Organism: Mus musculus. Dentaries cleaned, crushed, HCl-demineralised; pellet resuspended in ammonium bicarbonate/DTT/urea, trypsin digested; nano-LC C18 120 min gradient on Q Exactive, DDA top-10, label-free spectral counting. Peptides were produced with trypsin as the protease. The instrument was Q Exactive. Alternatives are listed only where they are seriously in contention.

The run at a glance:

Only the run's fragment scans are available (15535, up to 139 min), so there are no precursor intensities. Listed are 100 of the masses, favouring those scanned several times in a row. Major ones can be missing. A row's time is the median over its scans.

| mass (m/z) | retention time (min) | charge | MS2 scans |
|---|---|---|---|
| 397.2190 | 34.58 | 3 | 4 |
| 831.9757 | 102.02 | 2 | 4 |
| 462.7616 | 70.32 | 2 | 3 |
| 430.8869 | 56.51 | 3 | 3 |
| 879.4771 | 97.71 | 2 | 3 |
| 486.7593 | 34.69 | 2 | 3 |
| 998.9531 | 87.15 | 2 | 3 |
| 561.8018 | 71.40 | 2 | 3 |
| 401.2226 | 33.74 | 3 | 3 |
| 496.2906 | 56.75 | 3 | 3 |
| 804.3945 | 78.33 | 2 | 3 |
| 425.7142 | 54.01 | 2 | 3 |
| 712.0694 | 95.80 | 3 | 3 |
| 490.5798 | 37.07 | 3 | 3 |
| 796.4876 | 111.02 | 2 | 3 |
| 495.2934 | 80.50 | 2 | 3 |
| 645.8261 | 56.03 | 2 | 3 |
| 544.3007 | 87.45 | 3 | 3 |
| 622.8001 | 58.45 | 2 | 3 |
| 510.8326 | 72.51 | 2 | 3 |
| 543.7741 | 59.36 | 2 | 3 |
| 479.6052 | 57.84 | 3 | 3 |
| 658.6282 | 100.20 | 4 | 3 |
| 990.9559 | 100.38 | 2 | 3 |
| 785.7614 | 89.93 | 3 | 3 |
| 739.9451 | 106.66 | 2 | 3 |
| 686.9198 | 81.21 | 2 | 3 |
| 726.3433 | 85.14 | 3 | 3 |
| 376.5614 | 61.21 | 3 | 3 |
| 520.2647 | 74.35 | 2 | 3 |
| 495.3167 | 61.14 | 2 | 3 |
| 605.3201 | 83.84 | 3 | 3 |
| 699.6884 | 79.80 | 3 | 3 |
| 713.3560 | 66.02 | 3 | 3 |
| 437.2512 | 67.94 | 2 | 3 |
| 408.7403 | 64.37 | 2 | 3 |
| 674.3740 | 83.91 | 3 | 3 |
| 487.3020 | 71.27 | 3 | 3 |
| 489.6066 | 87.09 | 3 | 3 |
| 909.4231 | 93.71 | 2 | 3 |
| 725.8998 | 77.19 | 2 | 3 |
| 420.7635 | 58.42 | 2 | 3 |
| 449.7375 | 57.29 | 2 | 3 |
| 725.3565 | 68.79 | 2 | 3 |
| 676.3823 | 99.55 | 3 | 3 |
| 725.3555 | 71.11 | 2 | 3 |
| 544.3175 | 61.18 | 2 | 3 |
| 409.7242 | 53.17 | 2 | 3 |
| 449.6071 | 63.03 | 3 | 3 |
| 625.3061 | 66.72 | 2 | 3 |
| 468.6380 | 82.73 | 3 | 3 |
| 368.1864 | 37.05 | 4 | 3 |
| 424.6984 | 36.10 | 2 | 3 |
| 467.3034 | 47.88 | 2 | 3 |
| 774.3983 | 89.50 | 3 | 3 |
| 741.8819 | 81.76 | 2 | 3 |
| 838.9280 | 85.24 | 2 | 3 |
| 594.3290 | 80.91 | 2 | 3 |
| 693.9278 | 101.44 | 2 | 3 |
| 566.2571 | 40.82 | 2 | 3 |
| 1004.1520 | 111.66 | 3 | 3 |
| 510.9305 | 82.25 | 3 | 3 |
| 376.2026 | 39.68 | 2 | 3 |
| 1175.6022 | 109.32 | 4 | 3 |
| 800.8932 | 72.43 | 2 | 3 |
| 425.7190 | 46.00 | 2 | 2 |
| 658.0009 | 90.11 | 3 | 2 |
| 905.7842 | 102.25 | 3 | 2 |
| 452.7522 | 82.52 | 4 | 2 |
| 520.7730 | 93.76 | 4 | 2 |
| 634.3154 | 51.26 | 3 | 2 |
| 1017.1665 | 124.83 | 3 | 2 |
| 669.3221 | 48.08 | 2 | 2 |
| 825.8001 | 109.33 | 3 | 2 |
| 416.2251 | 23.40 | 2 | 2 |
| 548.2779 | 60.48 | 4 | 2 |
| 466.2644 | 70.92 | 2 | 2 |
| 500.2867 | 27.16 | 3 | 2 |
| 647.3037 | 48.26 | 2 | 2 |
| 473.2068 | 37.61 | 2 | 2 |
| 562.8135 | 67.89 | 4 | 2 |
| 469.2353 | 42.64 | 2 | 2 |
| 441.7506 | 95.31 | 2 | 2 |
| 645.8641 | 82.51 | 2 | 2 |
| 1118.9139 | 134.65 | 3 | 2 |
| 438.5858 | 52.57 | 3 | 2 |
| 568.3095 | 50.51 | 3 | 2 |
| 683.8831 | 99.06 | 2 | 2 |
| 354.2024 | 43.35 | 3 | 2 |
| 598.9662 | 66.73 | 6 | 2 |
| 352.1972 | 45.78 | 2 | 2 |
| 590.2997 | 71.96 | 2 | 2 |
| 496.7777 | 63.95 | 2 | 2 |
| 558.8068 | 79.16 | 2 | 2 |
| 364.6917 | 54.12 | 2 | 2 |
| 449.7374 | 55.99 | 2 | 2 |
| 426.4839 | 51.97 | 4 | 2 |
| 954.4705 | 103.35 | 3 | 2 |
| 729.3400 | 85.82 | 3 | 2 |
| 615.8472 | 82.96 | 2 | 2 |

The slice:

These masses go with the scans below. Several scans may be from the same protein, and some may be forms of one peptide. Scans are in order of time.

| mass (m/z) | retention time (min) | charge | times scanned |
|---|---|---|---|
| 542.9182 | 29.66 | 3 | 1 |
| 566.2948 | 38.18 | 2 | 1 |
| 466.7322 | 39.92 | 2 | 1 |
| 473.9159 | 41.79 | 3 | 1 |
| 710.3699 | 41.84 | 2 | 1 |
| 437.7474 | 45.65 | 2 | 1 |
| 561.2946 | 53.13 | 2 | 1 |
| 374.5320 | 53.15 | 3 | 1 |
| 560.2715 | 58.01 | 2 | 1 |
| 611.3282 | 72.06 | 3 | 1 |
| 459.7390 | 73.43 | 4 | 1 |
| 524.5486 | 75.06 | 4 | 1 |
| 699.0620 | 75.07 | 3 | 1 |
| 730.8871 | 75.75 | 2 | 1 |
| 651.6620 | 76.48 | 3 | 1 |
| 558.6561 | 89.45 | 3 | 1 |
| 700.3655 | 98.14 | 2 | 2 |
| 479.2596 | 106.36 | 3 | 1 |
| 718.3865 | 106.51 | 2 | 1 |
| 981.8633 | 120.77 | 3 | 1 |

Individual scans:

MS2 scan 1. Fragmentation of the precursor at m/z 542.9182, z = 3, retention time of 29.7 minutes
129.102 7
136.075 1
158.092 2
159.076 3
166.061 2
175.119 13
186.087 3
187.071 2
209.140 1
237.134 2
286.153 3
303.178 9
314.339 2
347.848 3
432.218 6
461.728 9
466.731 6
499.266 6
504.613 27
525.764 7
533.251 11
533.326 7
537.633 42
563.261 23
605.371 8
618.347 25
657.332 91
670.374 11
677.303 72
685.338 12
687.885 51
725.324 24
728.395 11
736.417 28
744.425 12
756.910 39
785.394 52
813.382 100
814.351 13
Matches: {"DAVRENQHNMEQR": "99%"}
From: Caveolae-associated protein 2 (Cavin2, Q63918)
Peak identities:
y1-NH3: 158.092
a2: 159.076
y1: 175.119
b2: 187.071
y2-NH3: 286.153
y2: 303.178
y3: 432.218
internal VREN: 499.266
y4: 563.261
y5: 677.303
a7: 785.394
b7: 813.382

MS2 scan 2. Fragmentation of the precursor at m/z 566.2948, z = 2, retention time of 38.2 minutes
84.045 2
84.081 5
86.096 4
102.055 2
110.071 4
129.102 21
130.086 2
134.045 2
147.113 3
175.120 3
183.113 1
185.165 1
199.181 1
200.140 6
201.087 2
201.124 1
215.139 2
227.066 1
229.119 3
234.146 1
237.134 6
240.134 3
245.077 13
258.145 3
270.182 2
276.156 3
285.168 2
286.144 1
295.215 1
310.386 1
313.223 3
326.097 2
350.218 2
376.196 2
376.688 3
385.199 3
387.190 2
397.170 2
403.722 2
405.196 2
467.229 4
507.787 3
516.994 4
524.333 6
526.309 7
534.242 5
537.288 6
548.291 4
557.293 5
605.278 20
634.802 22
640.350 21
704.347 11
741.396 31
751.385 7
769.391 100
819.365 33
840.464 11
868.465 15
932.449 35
Matches: {"AKIDVAEEEK": "90%"}
From: Troponin I, fast skeletal muscle (Tnni2, P13412)
Peak identities:
imm(E-H2O): 84.045
imm(K-NH3): 84.081
imm(L/I): 86.096
imm(E): 102.055
y1-H2O: 129.102
y1-NH3: 130.086
y1: 147.113
b2-NH3: 183.113
b2: 200.140
y2-H2O: 258.145
y2: 276.156
b3-H2O: 295.215
b3: 313.223
y3-H2O: 387.190
y3: 405.196
y4: 534.242
p-H2O^2: 557.293
y5: 605.278
y6: 704.347
y7: 819.365
y8: 932.449

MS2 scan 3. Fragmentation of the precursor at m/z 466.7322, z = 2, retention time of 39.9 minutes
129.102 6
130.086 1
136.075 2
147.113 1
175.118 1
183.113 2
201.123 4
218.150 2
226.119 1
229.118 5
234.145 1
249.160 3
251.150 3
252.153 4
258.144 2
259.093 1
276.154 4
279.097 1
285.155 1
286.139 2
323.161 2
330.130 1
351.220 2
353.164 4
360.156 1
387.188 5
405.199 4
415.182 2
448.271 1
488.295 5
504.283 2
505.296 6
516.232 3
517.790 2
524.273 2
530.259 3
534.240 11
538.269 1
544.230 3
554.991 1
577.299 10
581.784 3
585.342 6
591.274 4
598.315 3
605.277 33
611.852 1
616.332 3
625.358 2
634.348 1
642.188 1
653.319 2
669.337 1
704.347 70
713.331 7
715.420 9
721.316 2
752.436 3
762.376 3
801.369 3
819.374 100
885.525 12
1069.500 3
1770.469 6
Compared with scan 2, the neutral mass is about 199.13 Da lighter. Recurring here: scan 2's y1, y2, y3, y4, y5, y6 and y7.
Matches: {"IDVAEEEK": "99%"}
From: Troponin I, fast skeletal muscle (Tnni2, P13412)
Peak identities:
y1-H2O: 129.102
y1-NH3: 130.086
y1: 147.113
a2: 201.123
b2: 229.118
y2-H2O: 258.144
internal EE: 259.093
y2: 276.154
internal DVA: 286.139
internal AEE: 330.130
y3-H2O: 387.188
y3: 405.199
internal DVAE: 415.182
y4-H2O: 516.232
y4: 534.240
y5: 605.277
y6: 704.347
y7-H2O: 801.369
y7: 819.374

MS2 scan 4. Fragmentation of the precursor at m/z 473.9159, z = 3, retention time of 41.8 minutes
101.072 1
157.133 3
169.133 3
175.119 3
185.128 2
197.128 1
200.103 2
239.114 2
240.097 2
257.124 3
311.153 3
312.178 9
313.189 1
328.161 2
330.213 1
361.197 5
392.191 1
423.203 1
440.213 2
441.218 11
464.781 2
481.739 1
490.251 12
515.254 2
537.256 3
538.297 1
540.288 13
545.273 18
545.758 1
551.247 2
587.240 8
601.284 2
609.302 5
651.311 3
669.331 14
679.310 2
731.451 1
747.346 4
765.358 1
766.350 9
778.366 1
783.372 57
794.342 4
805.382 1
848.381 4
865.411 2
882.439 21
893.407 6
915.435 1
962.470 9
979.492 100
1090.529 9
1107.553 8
Matches: {"IAQQPVNEVEHR": "99%"}
From: NADH dehydrogenase [ubiquinone] iron-sulfur protein 6, mitochondrial (Ndufs6, P52503)
Peak identities:
imm(Q): 101.072
a2: 157.133
internal PV-CO: 169.133
y1: 175.119
b2: 185.128
internal PV: 197.128
internal AQ: 200.103
internal QQ: 257.124
y2: 312.178
b3: 313.189
internal AQQ: 328.161
y6^2: 392.191
internal PVNE: 440.213
y3: 441.218
y8-NH3^2: 481.739
y8^2: 490.251
b5: 538.297
y4: 540.288
y9-H2O^2: 545.273
y10-H2O^2: 609.302
y5: 669.331
y6-H2O: 765.358
y6-NH3: 766.350
y6: 783.372
y7-NH3: 865.411
y7: 882.439
y8-NH3: 962.470
y8: 979.492
y9-NH3: 1090.529
y9: 1107.553

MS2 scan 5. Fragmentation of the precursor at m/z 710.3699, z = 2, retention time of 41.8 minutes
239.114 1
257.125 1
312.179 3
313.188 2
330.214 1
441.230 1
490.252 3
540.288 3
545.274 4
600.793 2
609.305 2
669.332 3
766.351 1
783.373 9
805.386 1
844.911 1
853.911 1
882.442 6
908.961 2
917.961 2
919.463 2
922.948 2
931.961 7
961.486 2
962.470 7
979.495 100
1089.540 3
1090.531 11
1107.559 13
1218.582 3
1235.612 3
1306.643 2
The same neutral mass as scan 4, at another charge and at about the same time. Recurring here: that scan's y2, y4, y5, y6, y7, y8, y8^2 and y9.
Matches: {"IAQQPVNEVEHR": "99%"}
From: NADH dehydrogenase [ubiquinone] iron-sulfur protein 6, mitochondrial (Ndufs6, P52503)
Peak identities:
internal QQ: 257.125
y2: 312.179
b3: 313.188
y8^2: 490.252
y4: 540.288
y9-H2O^2: 545.274
y10-H2O^2: 609.305
y5: 669.332
y6-NH3: 766.351
y6: 783.373
y7: 882.442
y8-H2O: 961.486
y8-NH3: 962.470
y8: 979.495
y9-H2O: 1089.540
y9-NH3: 1090.531
y9: 1107.559
y10-NH3: 1218.582
y10: 1235.612
y11: 1306.643

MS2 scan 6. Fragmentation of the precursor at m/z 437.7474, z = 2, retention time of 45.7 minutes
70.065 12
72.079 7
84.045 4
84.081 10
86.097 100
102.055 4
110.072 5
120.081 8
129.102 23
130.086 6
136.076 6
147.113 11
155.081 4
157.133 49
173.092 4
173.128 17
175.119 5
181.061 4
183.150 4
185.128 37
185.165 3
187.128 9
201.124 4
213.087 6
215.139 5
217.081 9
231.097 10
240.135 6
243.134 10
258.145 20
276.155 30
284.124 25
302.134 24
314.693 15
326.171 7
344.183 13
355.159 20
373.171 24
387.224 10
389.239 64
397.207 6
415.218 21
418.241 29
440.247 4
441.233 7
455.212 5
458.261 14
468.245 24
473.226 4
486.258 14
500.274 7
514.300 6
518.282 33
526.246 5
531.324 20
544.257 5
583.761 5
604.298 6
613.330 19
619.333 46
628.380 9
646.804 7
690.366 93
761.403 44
Matches: {"IAATELEK": "99%"}
From: Troponin I, fast skeletal muscle (Tnni2, P13412)
Peak identities:
imm(E-H2O): 84.045
imm(K-NH3): 84.081
imm(L/I): 86.097
imm(E): 102.055
y1-H2O: 129.102
y1-NH3: 130.086
y1: 147.113
internal AT-H2O: 155.081
a2: 157.133
internal AT: 173.092
b2: 185.128
internal TE-H2O: 213.087
internal EL-CO: 215.139
internal TE: 231.097
internal EL: 243.134
y2-H2O: 258.145
y2: 276.155
internal ATE-H2O: 284.124
internal ATE: 302.134
internal TEL-H2O: 326.171
internal TEL: 344.183
internal AATE: 373.171
y3: 389.239
internal ATEL: 415.218
a5: 458.261
b5-H2O: 468.245
internal TELE: 473.226
b5: 486.258
y4-H2O: 500.274
y4: 518.282
y5: 619.333
y6: 690.366
y7: 761.403

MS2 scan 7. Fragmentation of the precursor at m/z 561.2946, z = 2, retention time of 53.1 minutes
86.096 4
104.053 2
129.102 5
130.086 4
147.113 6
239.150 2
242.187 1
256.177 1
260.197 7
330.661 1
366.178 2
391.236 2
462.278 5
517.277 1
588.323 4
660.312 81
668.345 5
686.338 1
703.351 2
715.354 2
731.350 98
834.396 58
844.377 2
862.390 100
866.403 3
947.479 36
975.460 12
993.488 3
Matches: {"VRMSADAMLK": "99%"}
From: Troponin I, fast skeletal muscle (Tnni2, P13412)
Peak identities:
imm(L/I): 86.096
imm(M): 104.053
y1-H2O: 129.102
y1-NH3: 130.086
y1: 147.113
b2-NH3: 239.150
y2-H2O: 242.187
b2: 256.177
y2: 260.197
b6^2: 330.661
b7^2: 366.178
y3: 391.236
y4: 462.278
b6: 660.312
a7: 703.351
b7: 731.350
a8: 834.396
b8-H2O: 844.377
b8: 862.390
y8: 866.403

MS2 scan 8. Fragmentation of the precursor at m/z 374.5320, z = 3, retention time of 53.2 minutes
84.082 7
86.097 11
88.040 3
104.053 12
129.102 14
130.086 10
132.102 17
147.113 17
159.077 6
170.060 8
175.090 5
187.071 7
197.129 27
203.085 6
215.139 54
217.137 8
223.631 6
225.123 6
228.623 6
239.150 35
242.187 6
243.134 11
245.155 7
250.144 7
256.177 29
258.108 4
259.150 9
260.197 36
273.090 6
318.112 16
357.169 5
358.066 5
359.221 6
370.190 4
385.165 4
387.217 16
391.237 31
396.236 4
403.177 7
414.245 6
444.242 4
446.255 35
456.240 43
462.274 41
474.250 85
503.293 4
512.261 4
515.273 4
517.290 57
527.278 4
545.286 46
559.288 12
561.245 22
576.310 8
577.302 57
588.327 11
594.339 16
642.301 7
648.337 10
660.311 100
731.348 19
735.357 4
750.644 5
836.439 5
The same neutral mass as scan 7, at another charge and at about the same time. The peaks in common include scan 7's b2, b6, b7, y1, y2, y3 and y4.
Matches: {"VRMSADAMLK": "99%"}
From: Troponin I, fast skeletal muscle (Tnni2, P13412)
Peak identities:
imm(K-NH3): 84.082
imm(L/I): 86.097
imm(D): 88.040
imm(M): 104.053
y1-H2O: 129.102
y1-NH3: 130.086
y1: 147.113
internal SA: 159.077
internal AM-CO: 175.090
internal AD: 187.071
internal AM: 203.085
b4-H2O^2: 228.623
b2-NH3: 239.150
y2-H2O: 242.187
b2: 256.177
internal ADA: 258.108
y2: 260.197
internal DAM: 318.112
a3: 359.221
b3-NH3: 370.190
b3: 387.217
y3: 391.237
a4: 446.255
b4-H2O: 456.240
y4: 462.274
b4: 474.250
a5: 517.290
b5-H2O: 527.278
b5: 545.286
y5-H2O: 559.288
y5: 577.302
b6-H2O: 642.301
y6: 648.337
b6: 660.311
b7: 731.348

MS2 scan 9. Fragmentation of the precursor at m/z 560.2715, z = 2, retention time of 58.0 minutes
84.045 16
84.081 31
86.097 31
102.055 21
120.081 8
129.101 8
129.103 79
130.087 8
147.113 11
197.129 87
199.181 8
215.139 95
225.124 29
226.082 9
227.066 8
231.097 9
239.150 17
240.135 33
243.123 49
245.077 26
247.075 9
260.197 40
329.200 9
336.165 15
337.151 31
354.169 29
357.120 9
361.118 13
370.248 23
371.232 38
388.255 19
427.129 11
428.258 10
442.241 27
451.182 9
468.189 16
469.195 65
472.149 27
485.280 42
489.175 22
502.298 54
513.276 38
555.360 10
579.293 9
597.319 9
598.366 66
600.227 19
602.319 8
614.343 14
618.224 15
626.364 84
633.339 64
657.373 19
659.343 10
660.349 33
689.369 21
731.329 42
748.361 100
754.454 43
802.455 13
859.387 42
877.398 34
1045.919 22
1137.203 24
Matches: {"ELEDMNQKL": "99%"}
From: Troponin I, fast skeletal muscle (Tnni2, P13412)
Peak identities:
imm(E-H2O): 84.045
imm(K-NH3): 84.081
imm(L/I): 86.097
a1: 102.055
a2: 215.139
b2-H2O: 225.124
internal ED-H2O: 227.066
internal ED: 245.077
internal DM: 247.075
y2: 260.197
b3-H2O: 354.169
internal DMN: 361.118
y3-NH3: 371.232
y3: 388.255
b4-H2O: 469.195
internal DMNQ: 489.175
y4: 502.298
b5-H2O: 600.227
y5: 633.339
y6-NH3: 731.329
y6: 748.361
y7-H2O: 859.387
y7: 877.398

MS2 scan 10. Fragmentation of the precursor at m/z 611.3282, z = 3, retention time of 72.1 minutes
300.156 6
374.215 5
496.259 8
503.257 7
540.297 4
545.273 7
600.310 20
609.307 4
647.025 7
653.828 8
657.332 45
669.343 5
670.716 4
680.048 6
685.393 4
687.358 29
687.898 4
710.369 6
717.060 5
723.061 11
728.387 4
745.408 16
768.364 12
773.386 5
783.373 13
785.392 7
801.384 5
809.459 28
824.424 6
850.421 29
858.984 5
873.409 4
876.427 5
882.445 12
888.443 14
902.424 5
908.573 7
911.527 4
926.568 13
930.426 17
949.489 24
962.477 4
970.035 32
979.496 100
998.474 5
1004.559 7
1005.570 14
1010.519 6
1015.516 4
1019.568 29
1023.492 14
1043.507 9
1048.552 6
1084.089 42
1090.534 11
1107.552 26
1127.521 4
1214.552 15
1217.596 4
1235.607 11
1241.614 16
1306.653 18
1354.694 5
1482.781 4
Compared with scan 4, this peptide measures about 412.24 Da heavier. Recurring here: scan 4's y4, y6, y7, y8 and y9.
Matches: {"AIDLIAQQPVNEVEHR": "99%"}
From: NADH dehydrogenase [ubiquinone] iron-sulfur protein 6, mitochondrial (Ndufs6, P52503)
Peak identities:
b3: 300.156
y4: 540.297
y9-H2O^2: 545.273
y10-H2O^2: 609.307
y11^2: 653.828
y12^2: 710.369
y6: 783.373
y14^2: 824.424
y7: 882.445
y8-NH3: 962.477
y8: 979.496
y9-NH3: 1090.534
y9: 1107.552
y10-H2O: 1217.596
y10: 1235.607
y11: 1306.653

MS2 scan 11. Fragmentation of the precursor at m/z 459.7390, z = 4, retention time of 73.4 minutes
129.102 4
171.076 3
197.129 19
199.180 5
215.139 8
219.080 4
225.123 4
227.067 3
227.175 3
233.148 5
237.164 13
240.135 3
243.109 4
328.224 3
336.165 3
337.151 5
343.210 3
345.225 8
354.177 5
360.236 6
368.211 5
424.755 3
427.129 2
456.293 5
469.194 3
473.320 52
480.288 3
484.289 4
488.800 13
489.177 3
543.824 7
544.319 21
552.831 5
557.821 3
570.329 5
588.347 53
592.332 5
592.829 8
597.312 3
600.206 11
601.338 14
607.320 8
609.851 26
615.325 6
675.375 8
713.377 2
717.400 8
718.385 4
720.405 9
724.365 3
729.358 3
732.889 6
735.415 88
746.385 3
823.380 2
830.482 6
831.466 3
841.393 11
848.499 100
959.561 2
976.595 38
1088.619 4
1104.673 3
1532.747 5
Matches: {"ELEDMNQKLFDLRGK": "99%"}
From: Troponin I, fast skeletal muscle (Tnni2, P13412)
Peak identities:
y1-H2O: 129.102
a2: 215.139
b2-H2O: 225.123
y4^2: 237.164
internal NQ: 243.109
y3-NH3: 343.210
y3: 360.236
y6^2: 368.211
y7^2: 424.755
y4-NH3: 456.293
b4-H2O: 469.194
y4: 473.320
y8-NH3^2: 480.288
internal NQKL: 484.289
y8^2: 488.800
internal DMNQ: 489.177
y9-H2O^2: 543.824
y9-NH3^2: 544.319
y9^2: 552.831
y5: 588.347
y10-NH3^2: 601.338
y10^2: 609.851
y11^2: 675.375
y6-H2O: 717.400
y6-NH3: 718.385
y12^2: 732.889
y6: 735.415
y7-H2O: 830.482
y7-NH3: 831.466
y7: 848.499
y8-NH3: 959.561
y8: 976.595

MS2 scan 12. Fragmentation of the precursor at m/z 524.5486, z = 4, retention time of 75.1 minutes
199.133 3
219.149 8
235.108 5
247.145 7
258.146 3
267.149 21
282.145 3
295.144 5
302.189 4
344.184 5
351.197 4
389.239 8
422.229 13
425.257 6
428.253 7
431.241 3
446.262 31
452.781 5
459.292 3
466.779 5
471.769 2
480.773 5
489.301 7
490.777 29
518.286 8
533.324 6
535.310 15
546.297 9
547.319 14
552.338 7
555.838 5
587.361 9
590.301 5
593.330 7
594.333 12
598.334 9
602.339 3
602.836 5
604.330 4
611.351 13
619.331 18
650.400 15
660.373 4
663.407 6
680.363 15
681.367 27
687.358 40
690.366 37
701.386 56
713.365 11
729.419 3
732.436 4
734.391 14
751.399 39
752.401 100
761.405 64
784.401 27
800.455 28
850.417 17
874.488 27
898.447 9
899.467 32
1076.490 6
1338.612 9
Relative to scan 6, the neutral mass is about 1220.69 Da heavier. The peaks in common include scan 6's y3, y4, y5, y6 and y7.
Matches: {"RQHLKSVMLQIAATELEK": "99%"}
From: Troponin I, fast skeletal muscle (Tnni2, P13412)
Peak identities:
y2-H2O: 258.146
internal TEL: 344.184
y3: 389.239
b3: 422.229
b7^2: 425.257
b8^2: 490.777
y4: 518.286
b4: 535.310
b9^2: 547.319
b10-H2O^2: 602.339
b10-NH3^2: 602.836
b10^2: 611.351
y5: 619.331
b5: 663.407
y6: 690.366
b6-H2O: 732.436
y7: 761.405
y8: 874.488

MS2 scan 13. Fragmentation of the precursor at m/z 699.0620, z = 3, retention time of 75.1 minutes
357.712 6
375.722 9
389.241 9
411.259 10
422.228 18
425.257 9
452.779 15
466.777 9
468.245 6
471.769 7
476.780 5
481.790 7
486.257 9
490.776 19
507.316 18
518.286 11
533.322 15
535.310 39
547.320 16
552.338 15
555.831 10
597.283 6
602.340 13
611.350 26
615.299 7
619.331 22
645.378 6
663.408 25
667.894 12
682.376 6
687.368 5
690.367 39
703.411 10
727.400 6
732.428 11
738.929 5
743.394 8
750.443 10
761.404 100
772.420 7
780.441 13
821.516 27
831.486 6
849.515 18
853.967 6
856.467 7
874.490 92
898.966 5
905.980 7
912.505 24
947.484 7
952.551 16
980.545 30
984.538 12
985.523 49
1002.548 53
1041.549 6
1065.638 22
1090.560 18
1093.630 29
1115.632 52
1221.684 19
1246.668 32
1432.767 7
Same neutral mass as scan 12, at another charge and at about the same time. The peaks in common include scan 12's b9^2, b10^2, y3, y4, y5, y6, y7 and y8.
Matches: {"RQHLKSVMLQIAATELEK": "99%"}
From: Troponin I, fast skeletal muscle (Tnni2, P13412)
Peak identities:
b6^2: 375.722
y3: 389.241
b3: 422.228
b7^2: 425.257
b8^2: 490.776
a4: 507.316
y4: 518.286
b4: 535.310
b9^2: 547.320
b10-H2O^2: 602.340
b10^2: 611.350
y5: 619.331
b5: 663.408
b11^2: 667.894
y6: 690.367
b12^2: 703.411
b6-H2O: 732.428
b13^2: 738.929
y7-H2O: 743.394
b6: 750.443
y7: 761.404
y14-NH3^2: 772.420
b14-H2O^2: 780.441
a7: 821.516
b7-H2O: 831.486
b7: 849.515
b15^2: 853.967
y8-H2O: 856.467
y8: 874.490
a8: 952.551
b8: 980.545
y9-H2O: 984.538
y9-NH3: 985.523
y9: 1002.548
a9: 1065.638
b9: 1093.630
y10: 1115.632
b10: 1221.684
y11: 1246.668
y13: 1432.767

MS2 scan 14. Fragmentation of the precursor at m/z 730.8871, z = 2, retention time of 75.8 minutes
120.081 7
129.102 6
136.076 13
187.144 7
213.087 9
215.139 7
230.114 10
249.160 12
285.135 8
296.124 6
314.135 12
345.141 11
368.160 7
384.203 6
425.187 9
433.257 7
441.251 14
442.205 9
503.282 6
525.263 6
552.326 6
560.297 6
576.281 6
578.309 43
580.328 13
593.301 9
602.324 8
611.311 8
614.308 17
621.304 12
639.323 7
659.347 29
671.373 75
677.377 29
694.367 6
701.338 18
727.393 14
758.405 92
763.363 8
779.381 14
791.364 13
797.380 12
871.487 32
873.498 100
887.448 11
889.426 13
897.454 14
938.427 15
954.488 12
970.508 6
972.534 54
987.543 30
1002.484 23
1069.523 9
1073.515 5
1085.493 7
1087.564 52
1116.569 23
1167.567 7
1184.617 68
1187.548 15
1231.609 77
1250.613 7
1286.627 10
Matches: {"YLPDTLSPADQLK": "99%"}
From: Mitochondrial proton/calcium exchanger protein (Letm1, Q9Z2I0)
Peak identities:
y1-H2O: 129.102
imm(Y): 136.076
a2: 249.160
internal PDT-H2O: 296.124
internal PDT: 314.135
y4: 503.282
internal PADQL: 525.263
y6: 671.373
y7: 758.405
y8: 871.487
b8: 887.448
y9: 972.534
b10: 1073.515
y10: 1087.564
y11: 1184.617

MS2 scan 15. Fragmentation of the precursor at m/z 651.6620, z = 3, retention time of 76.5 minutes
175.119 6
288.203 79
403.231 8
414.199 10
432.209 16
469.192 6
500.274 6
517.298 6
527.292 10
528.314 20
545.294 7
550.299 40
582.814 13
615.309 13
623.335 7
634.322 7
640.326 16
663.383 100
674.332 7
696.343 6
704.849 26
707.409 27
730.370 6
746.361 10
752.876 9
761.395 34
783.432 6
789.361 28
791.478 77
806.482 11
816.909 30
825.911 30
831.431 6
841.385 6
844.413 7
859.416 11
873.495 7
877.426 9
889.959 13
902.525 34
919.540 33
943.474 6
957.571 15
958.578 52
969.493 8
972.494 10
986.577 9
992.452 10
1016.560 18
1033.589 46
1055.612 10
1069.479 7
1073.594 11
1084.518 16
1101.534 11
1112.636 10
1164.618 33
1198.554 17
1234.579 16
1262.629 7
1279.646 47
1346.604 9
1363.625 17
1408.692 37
Matches: {"SSKELEDMNQKLFDLR": "99%"}
From: Troponin I, fast skeletal muscle (Tnni2, P13412)
Peak identities:
y1: 175.119
y2: 288.203
y3: 403.231
b4-H2O: 414.199
b4: 432.209
internal KELE: 500.274
y8^2: 517.298
b5: 545.294
y4: 550.299
y9^2: 582.814
y10^2: 640.326
y5: 663.383
b6: 674.332
y11^2: 704.849
y12-NH3^2: 752.876
y12^2: 761.395
b7: 789.361
y6: 791.478
y13-H2O^2: 816.909
y13^2: 825.911
y14^2: 889.959
y7: 919.540
y8-NH3: 1016.560
y8: 1033.589
y9: 1164.618
y10-NH3: 1262.629
y10: 1279.646
y11: 1408.692

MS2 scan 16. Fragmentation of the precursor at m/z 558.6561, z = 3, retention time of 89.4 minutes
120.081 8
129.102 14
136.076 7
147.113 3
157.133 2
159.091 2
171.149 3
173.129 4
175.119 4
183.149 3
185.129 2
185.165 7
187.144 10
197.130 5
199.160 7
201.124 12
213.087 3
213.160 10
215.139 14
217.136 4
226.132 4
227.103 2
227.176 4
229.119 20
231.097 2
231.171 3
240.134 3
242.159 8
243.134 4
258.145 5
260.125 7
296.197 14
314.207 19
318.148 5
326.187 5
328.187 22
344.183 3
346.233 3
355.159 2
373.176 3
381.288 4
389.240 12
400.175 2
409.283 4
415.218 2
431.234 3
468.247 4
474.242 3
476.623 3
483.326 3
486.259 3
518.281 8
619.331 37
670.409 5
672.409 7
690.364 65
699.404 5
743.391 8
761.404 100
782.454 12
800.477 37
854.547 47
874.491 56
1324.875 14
Compared with scan 13, the neutral mass is about 421.22 Da lighter. Recurring here: scan 13's y3, y4, y5, y6, y7 and y8. Moved by the same mass: that scan's b9 to 672.409 (b6 here), b10 to 800.477 (b7 here).
Matches: {"LKSVMLQIAATELEK": "98%"}
From: Troponin I, fast skeletal muscle (Tnni2, P13412)
Peak identities:
y1-H2O: 129.102
y1: 147.113
internal IA-CO: 157.133
internal IA: 185.129
internal TE-H2O: 213.087
internal EL-CO: 215.139
internal TE: 231.097
internal EL: 243.134
y2-H2O: 258.145
internal SVM: 318.148
internal TEL: 344.183
y3: 389.240
internal ATEL: 415.218
internal SVML: 431.234
y4: 518.281
y5: 619.331
b6: 672.409
y6: 690.364
y7-H2O: 743.391
y7: 761.404
b7-H2O: 782.454
b7: 800.477
y8: 874.491

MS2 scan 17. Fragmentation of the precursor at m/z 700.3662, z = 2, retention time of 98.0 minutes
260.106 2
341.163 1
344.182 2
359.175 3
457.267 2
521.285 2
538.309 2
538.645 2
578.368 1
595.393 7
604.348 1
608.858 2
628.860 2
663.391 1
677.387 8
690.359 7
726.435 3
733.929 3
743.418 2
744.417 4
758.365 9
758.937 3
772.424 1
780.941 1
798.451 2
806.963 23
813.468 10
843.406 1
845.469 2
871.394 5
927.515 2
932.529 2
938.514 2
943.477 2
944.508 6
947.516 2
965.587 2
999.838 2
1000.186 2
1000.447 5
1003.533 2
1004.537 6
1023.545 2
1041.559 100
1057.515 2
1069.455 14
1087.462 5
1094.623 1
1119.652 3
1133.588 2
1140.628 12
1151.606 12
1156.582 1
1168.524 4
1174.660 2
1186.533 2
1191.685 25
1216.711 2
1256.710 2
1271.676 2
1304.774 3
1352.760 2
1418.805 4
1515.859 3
Matches: none found

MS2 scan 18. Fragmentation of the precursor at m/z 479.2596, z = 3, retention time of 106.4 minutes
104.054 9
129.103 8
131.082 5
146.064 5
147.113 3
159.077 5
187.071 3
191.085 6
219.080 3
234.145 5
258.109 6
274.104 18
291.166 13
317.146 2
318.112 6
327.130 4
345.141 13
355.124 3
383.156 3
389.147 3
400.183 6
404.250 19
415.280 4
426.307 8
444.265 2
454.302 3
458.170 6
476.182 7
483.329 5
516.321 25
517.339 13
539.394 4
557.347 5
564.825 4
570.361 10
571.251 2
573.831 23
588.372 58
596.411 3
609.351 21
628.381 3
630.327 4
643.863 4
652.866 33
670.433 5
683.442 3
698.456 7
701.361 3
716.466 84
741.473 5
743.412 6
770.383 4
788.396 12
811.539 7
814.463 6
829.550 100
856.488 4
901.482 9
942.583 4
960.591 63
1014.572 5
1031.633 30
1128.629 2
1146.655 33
Matches: {"MSADAMLKALLGSK": "99%"}
From: Troponin I, fast skeletal muscle (Tnni2, P13412)
Peak identities:
imm(M): 104.054
y1-H2O: 129.103
internal SA-CO: 131.082
y1: 147.113
internal SA: 159.077
internal AD: 187.071
a2: 191.085
b2: 219.080
y2: 234.145
internal ADA: 258.109
internal SAD: 274.104
y3: 291.166
internal DAM: 318.112
internal SADA: 345.141
internal ADAM: 389.147
y4: 404.250
y8^2: 415.280
internal LKAL: 426.307
internal AMLK: 444.265
b5-H2O: 458.170
b5: 476.182
y10^2: 516.321
y5: 517.339
y11-H2O^2: 564.825
y6-H2O: 570.361
y11^2: 573.831
y6: 588.372
y12^2: 609.351
y13-H2O^2: 643.863
y13^2: 652.866
y7-H2O: 698.456
y7: 716.466
y8-H2O: 811.539
y8: 829.550
y9-H2O: 942.583
y9: 960.591
y10: 1031.633
y11: 1146.655

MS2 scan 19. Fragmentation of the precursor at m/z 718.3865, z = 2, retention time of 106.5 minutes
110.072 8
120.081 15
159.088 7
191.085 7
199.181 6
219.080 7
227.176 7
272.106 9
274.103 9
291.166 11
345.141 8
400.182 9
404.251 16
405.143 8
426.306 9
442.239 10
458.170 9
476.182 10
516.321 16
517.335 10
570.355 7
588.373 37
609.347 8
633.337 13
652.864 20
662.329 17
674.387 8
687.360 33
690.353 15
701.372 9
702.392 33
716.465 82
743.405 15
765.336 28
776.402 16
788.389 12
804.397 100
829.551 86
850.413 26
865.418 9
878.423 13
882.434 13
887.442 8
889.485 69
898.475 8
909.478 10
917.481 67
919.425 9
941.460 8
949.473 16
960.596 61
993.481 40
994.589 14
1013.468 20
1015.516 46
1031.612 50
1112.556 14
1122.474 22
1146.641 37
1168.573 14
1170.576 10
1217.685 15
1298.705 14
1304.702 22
Same neutral mass as scan 18, in a different charge state and at about the same time. Shared peaks include that scan's y7, y8, y9, y10, y10^2, y11, y12^2 and y13^2.
Matches: {"MSADAMLKALLGSK": "99%"}
From: Troponin I, fast skeletal muscle (Tnni2, P13412)
Peak identities:
a2: 191.085
b2: 219.080
b3-H2O: 272.106
internal SAD: 274.103
y3: 291.166
internal SADA: 345.141
y4: 404.251
b4: 405.143
internal LKAL: 426.306
b5-H2O: 458.170
b5: 476.182
y10^2: 516.321
y5: 517.335
y6-H2O: 570.355
y6: 588.373
y12^2: 609.347
y13^2: 652.864
y7: 716.465
y8: 829.551
b9: 919.425
y9: 960.596
y10: 1031.612
y11: 1146.641
y12: 1217.685
y13: 1304.702

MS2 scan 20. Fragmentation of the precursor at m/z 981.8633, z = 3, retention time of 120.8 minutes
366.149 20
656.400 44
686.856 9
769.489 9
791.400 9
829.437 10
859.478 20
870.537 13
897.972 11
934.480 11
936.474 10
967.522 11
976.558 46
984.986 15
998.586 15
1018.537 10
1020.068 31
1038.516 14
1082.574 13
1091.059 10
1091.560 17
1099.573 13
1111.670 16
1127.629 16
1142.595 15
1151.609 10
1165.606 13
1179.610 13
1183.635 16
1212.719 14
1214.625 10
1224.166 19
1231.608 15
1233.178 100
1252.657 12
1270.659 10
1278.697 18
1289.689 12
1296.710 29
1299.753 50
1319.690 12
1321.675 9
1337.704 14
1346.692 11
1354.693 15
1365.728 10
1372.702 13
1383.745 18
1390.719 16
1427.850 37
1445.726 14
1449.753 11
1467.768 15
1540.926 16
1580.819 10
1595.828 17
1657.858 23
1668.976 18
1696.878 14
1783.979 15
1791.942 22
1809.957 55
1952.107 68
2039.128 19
Matches: {"AMYLPDTLSPADQLKSTLQTLPEIVAK": "99%"}
From: Mitochondrial proton/calcium exchanger protein (Letm1, Q9Z2I0)
Peak identities:
b3: 366.149
y6: 656.400
y7: 769.489
y8: 870.537
y18^2: 976.558
y9: 998.586
y19^2: 1020.068
y10: 1111.670
y11: 1212.719
y23-H2O^2: 1224.166
y23^2: 1233.178
y12: 1299.753
b26-NH3^2: 1390.719
y13: 1427.850
y14: 1540.926
y15: 1668.976
y18: 1952.107
y19: 2039.128

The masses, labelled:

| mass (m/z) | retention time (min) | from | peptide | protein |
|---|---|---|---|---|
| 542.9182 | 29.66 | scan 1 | DAVRENQHNMEQR | Cavin2 |
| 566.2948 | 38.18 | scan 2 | AKIDVAEEEK | Tnni2 |
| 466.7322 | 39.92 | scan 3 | IDVAEEEK | Tnni2 |
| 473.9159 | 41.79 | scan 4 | IAQQPVNEVEHR | Ndufs6 |
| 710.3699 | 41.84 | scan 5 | IAQQPVNEVEHR | Ndufs6 |
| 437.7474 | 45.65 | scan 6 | IAATELEK | Tnni2 |
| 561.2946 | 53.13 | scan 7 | VRMSADAMLK | Tnni2 |
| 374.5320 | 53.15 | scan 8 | VRMSADAMLK | Tnni2 |
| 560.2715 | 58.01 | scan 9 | ELEDMNQKL | Tnni2 |
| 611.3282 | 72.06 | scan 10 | AIDLIAQQPVNEVEHR | Ndufs6 |
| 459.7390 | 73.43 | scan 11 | ELEDMNQKLFDLRGK | Tnni2 |
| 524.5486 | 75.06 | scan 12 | RQHLKSVMLQIAATELEK | Tnni2 |
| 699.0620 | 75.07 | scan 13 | RQHLKSVMLQIAATELEK | Tnni2 |
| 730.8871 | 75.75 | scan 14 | YLPDTLSPADQLK | Letm1 |
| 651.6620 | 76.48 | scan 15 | SSKELEDMNQKLFDLR | Tnni2 |
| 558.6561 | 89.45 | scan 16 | LKSVMLQIAATELEK | Tnni2 |
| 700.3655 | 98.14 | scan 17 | not assigned | - |
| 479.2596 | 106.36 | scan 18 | MSADAMLKALLGSK | Tnni2 |
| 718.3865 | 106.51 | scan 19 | MSADAMLKALLGSK | Tnni2 |
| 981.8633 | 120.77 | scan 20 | AMYLPDTLSPADQLKSTLQTLPEIVAK | Letm1 |

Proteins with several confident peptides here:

- Scans 2, 3, 6, 7, 8, 9, 11, 12, 13, 15, 16, 18 and 19: 10 peptides of Troponin I, fast skeletal muscle (Tnni2, P13412). These scans cover residues 15-32, 70-79, 89-106 and 115-130 of its 182 residues.
- Scans 4, 5 and 10: 2 peptides of NADH dehydrogenase [ubiquinone] iron-sulfur protein 6, mitochondrial (Ndufs6, P52503). These scans cover residues 60-75 of its 116 residues.
- Scans 14 and 20: 2 peptides of Mitochondrial proton/calcium exchanger protein (Letm1, Q9Z2I0). These scans cover residues 419-445 of its 738 residues.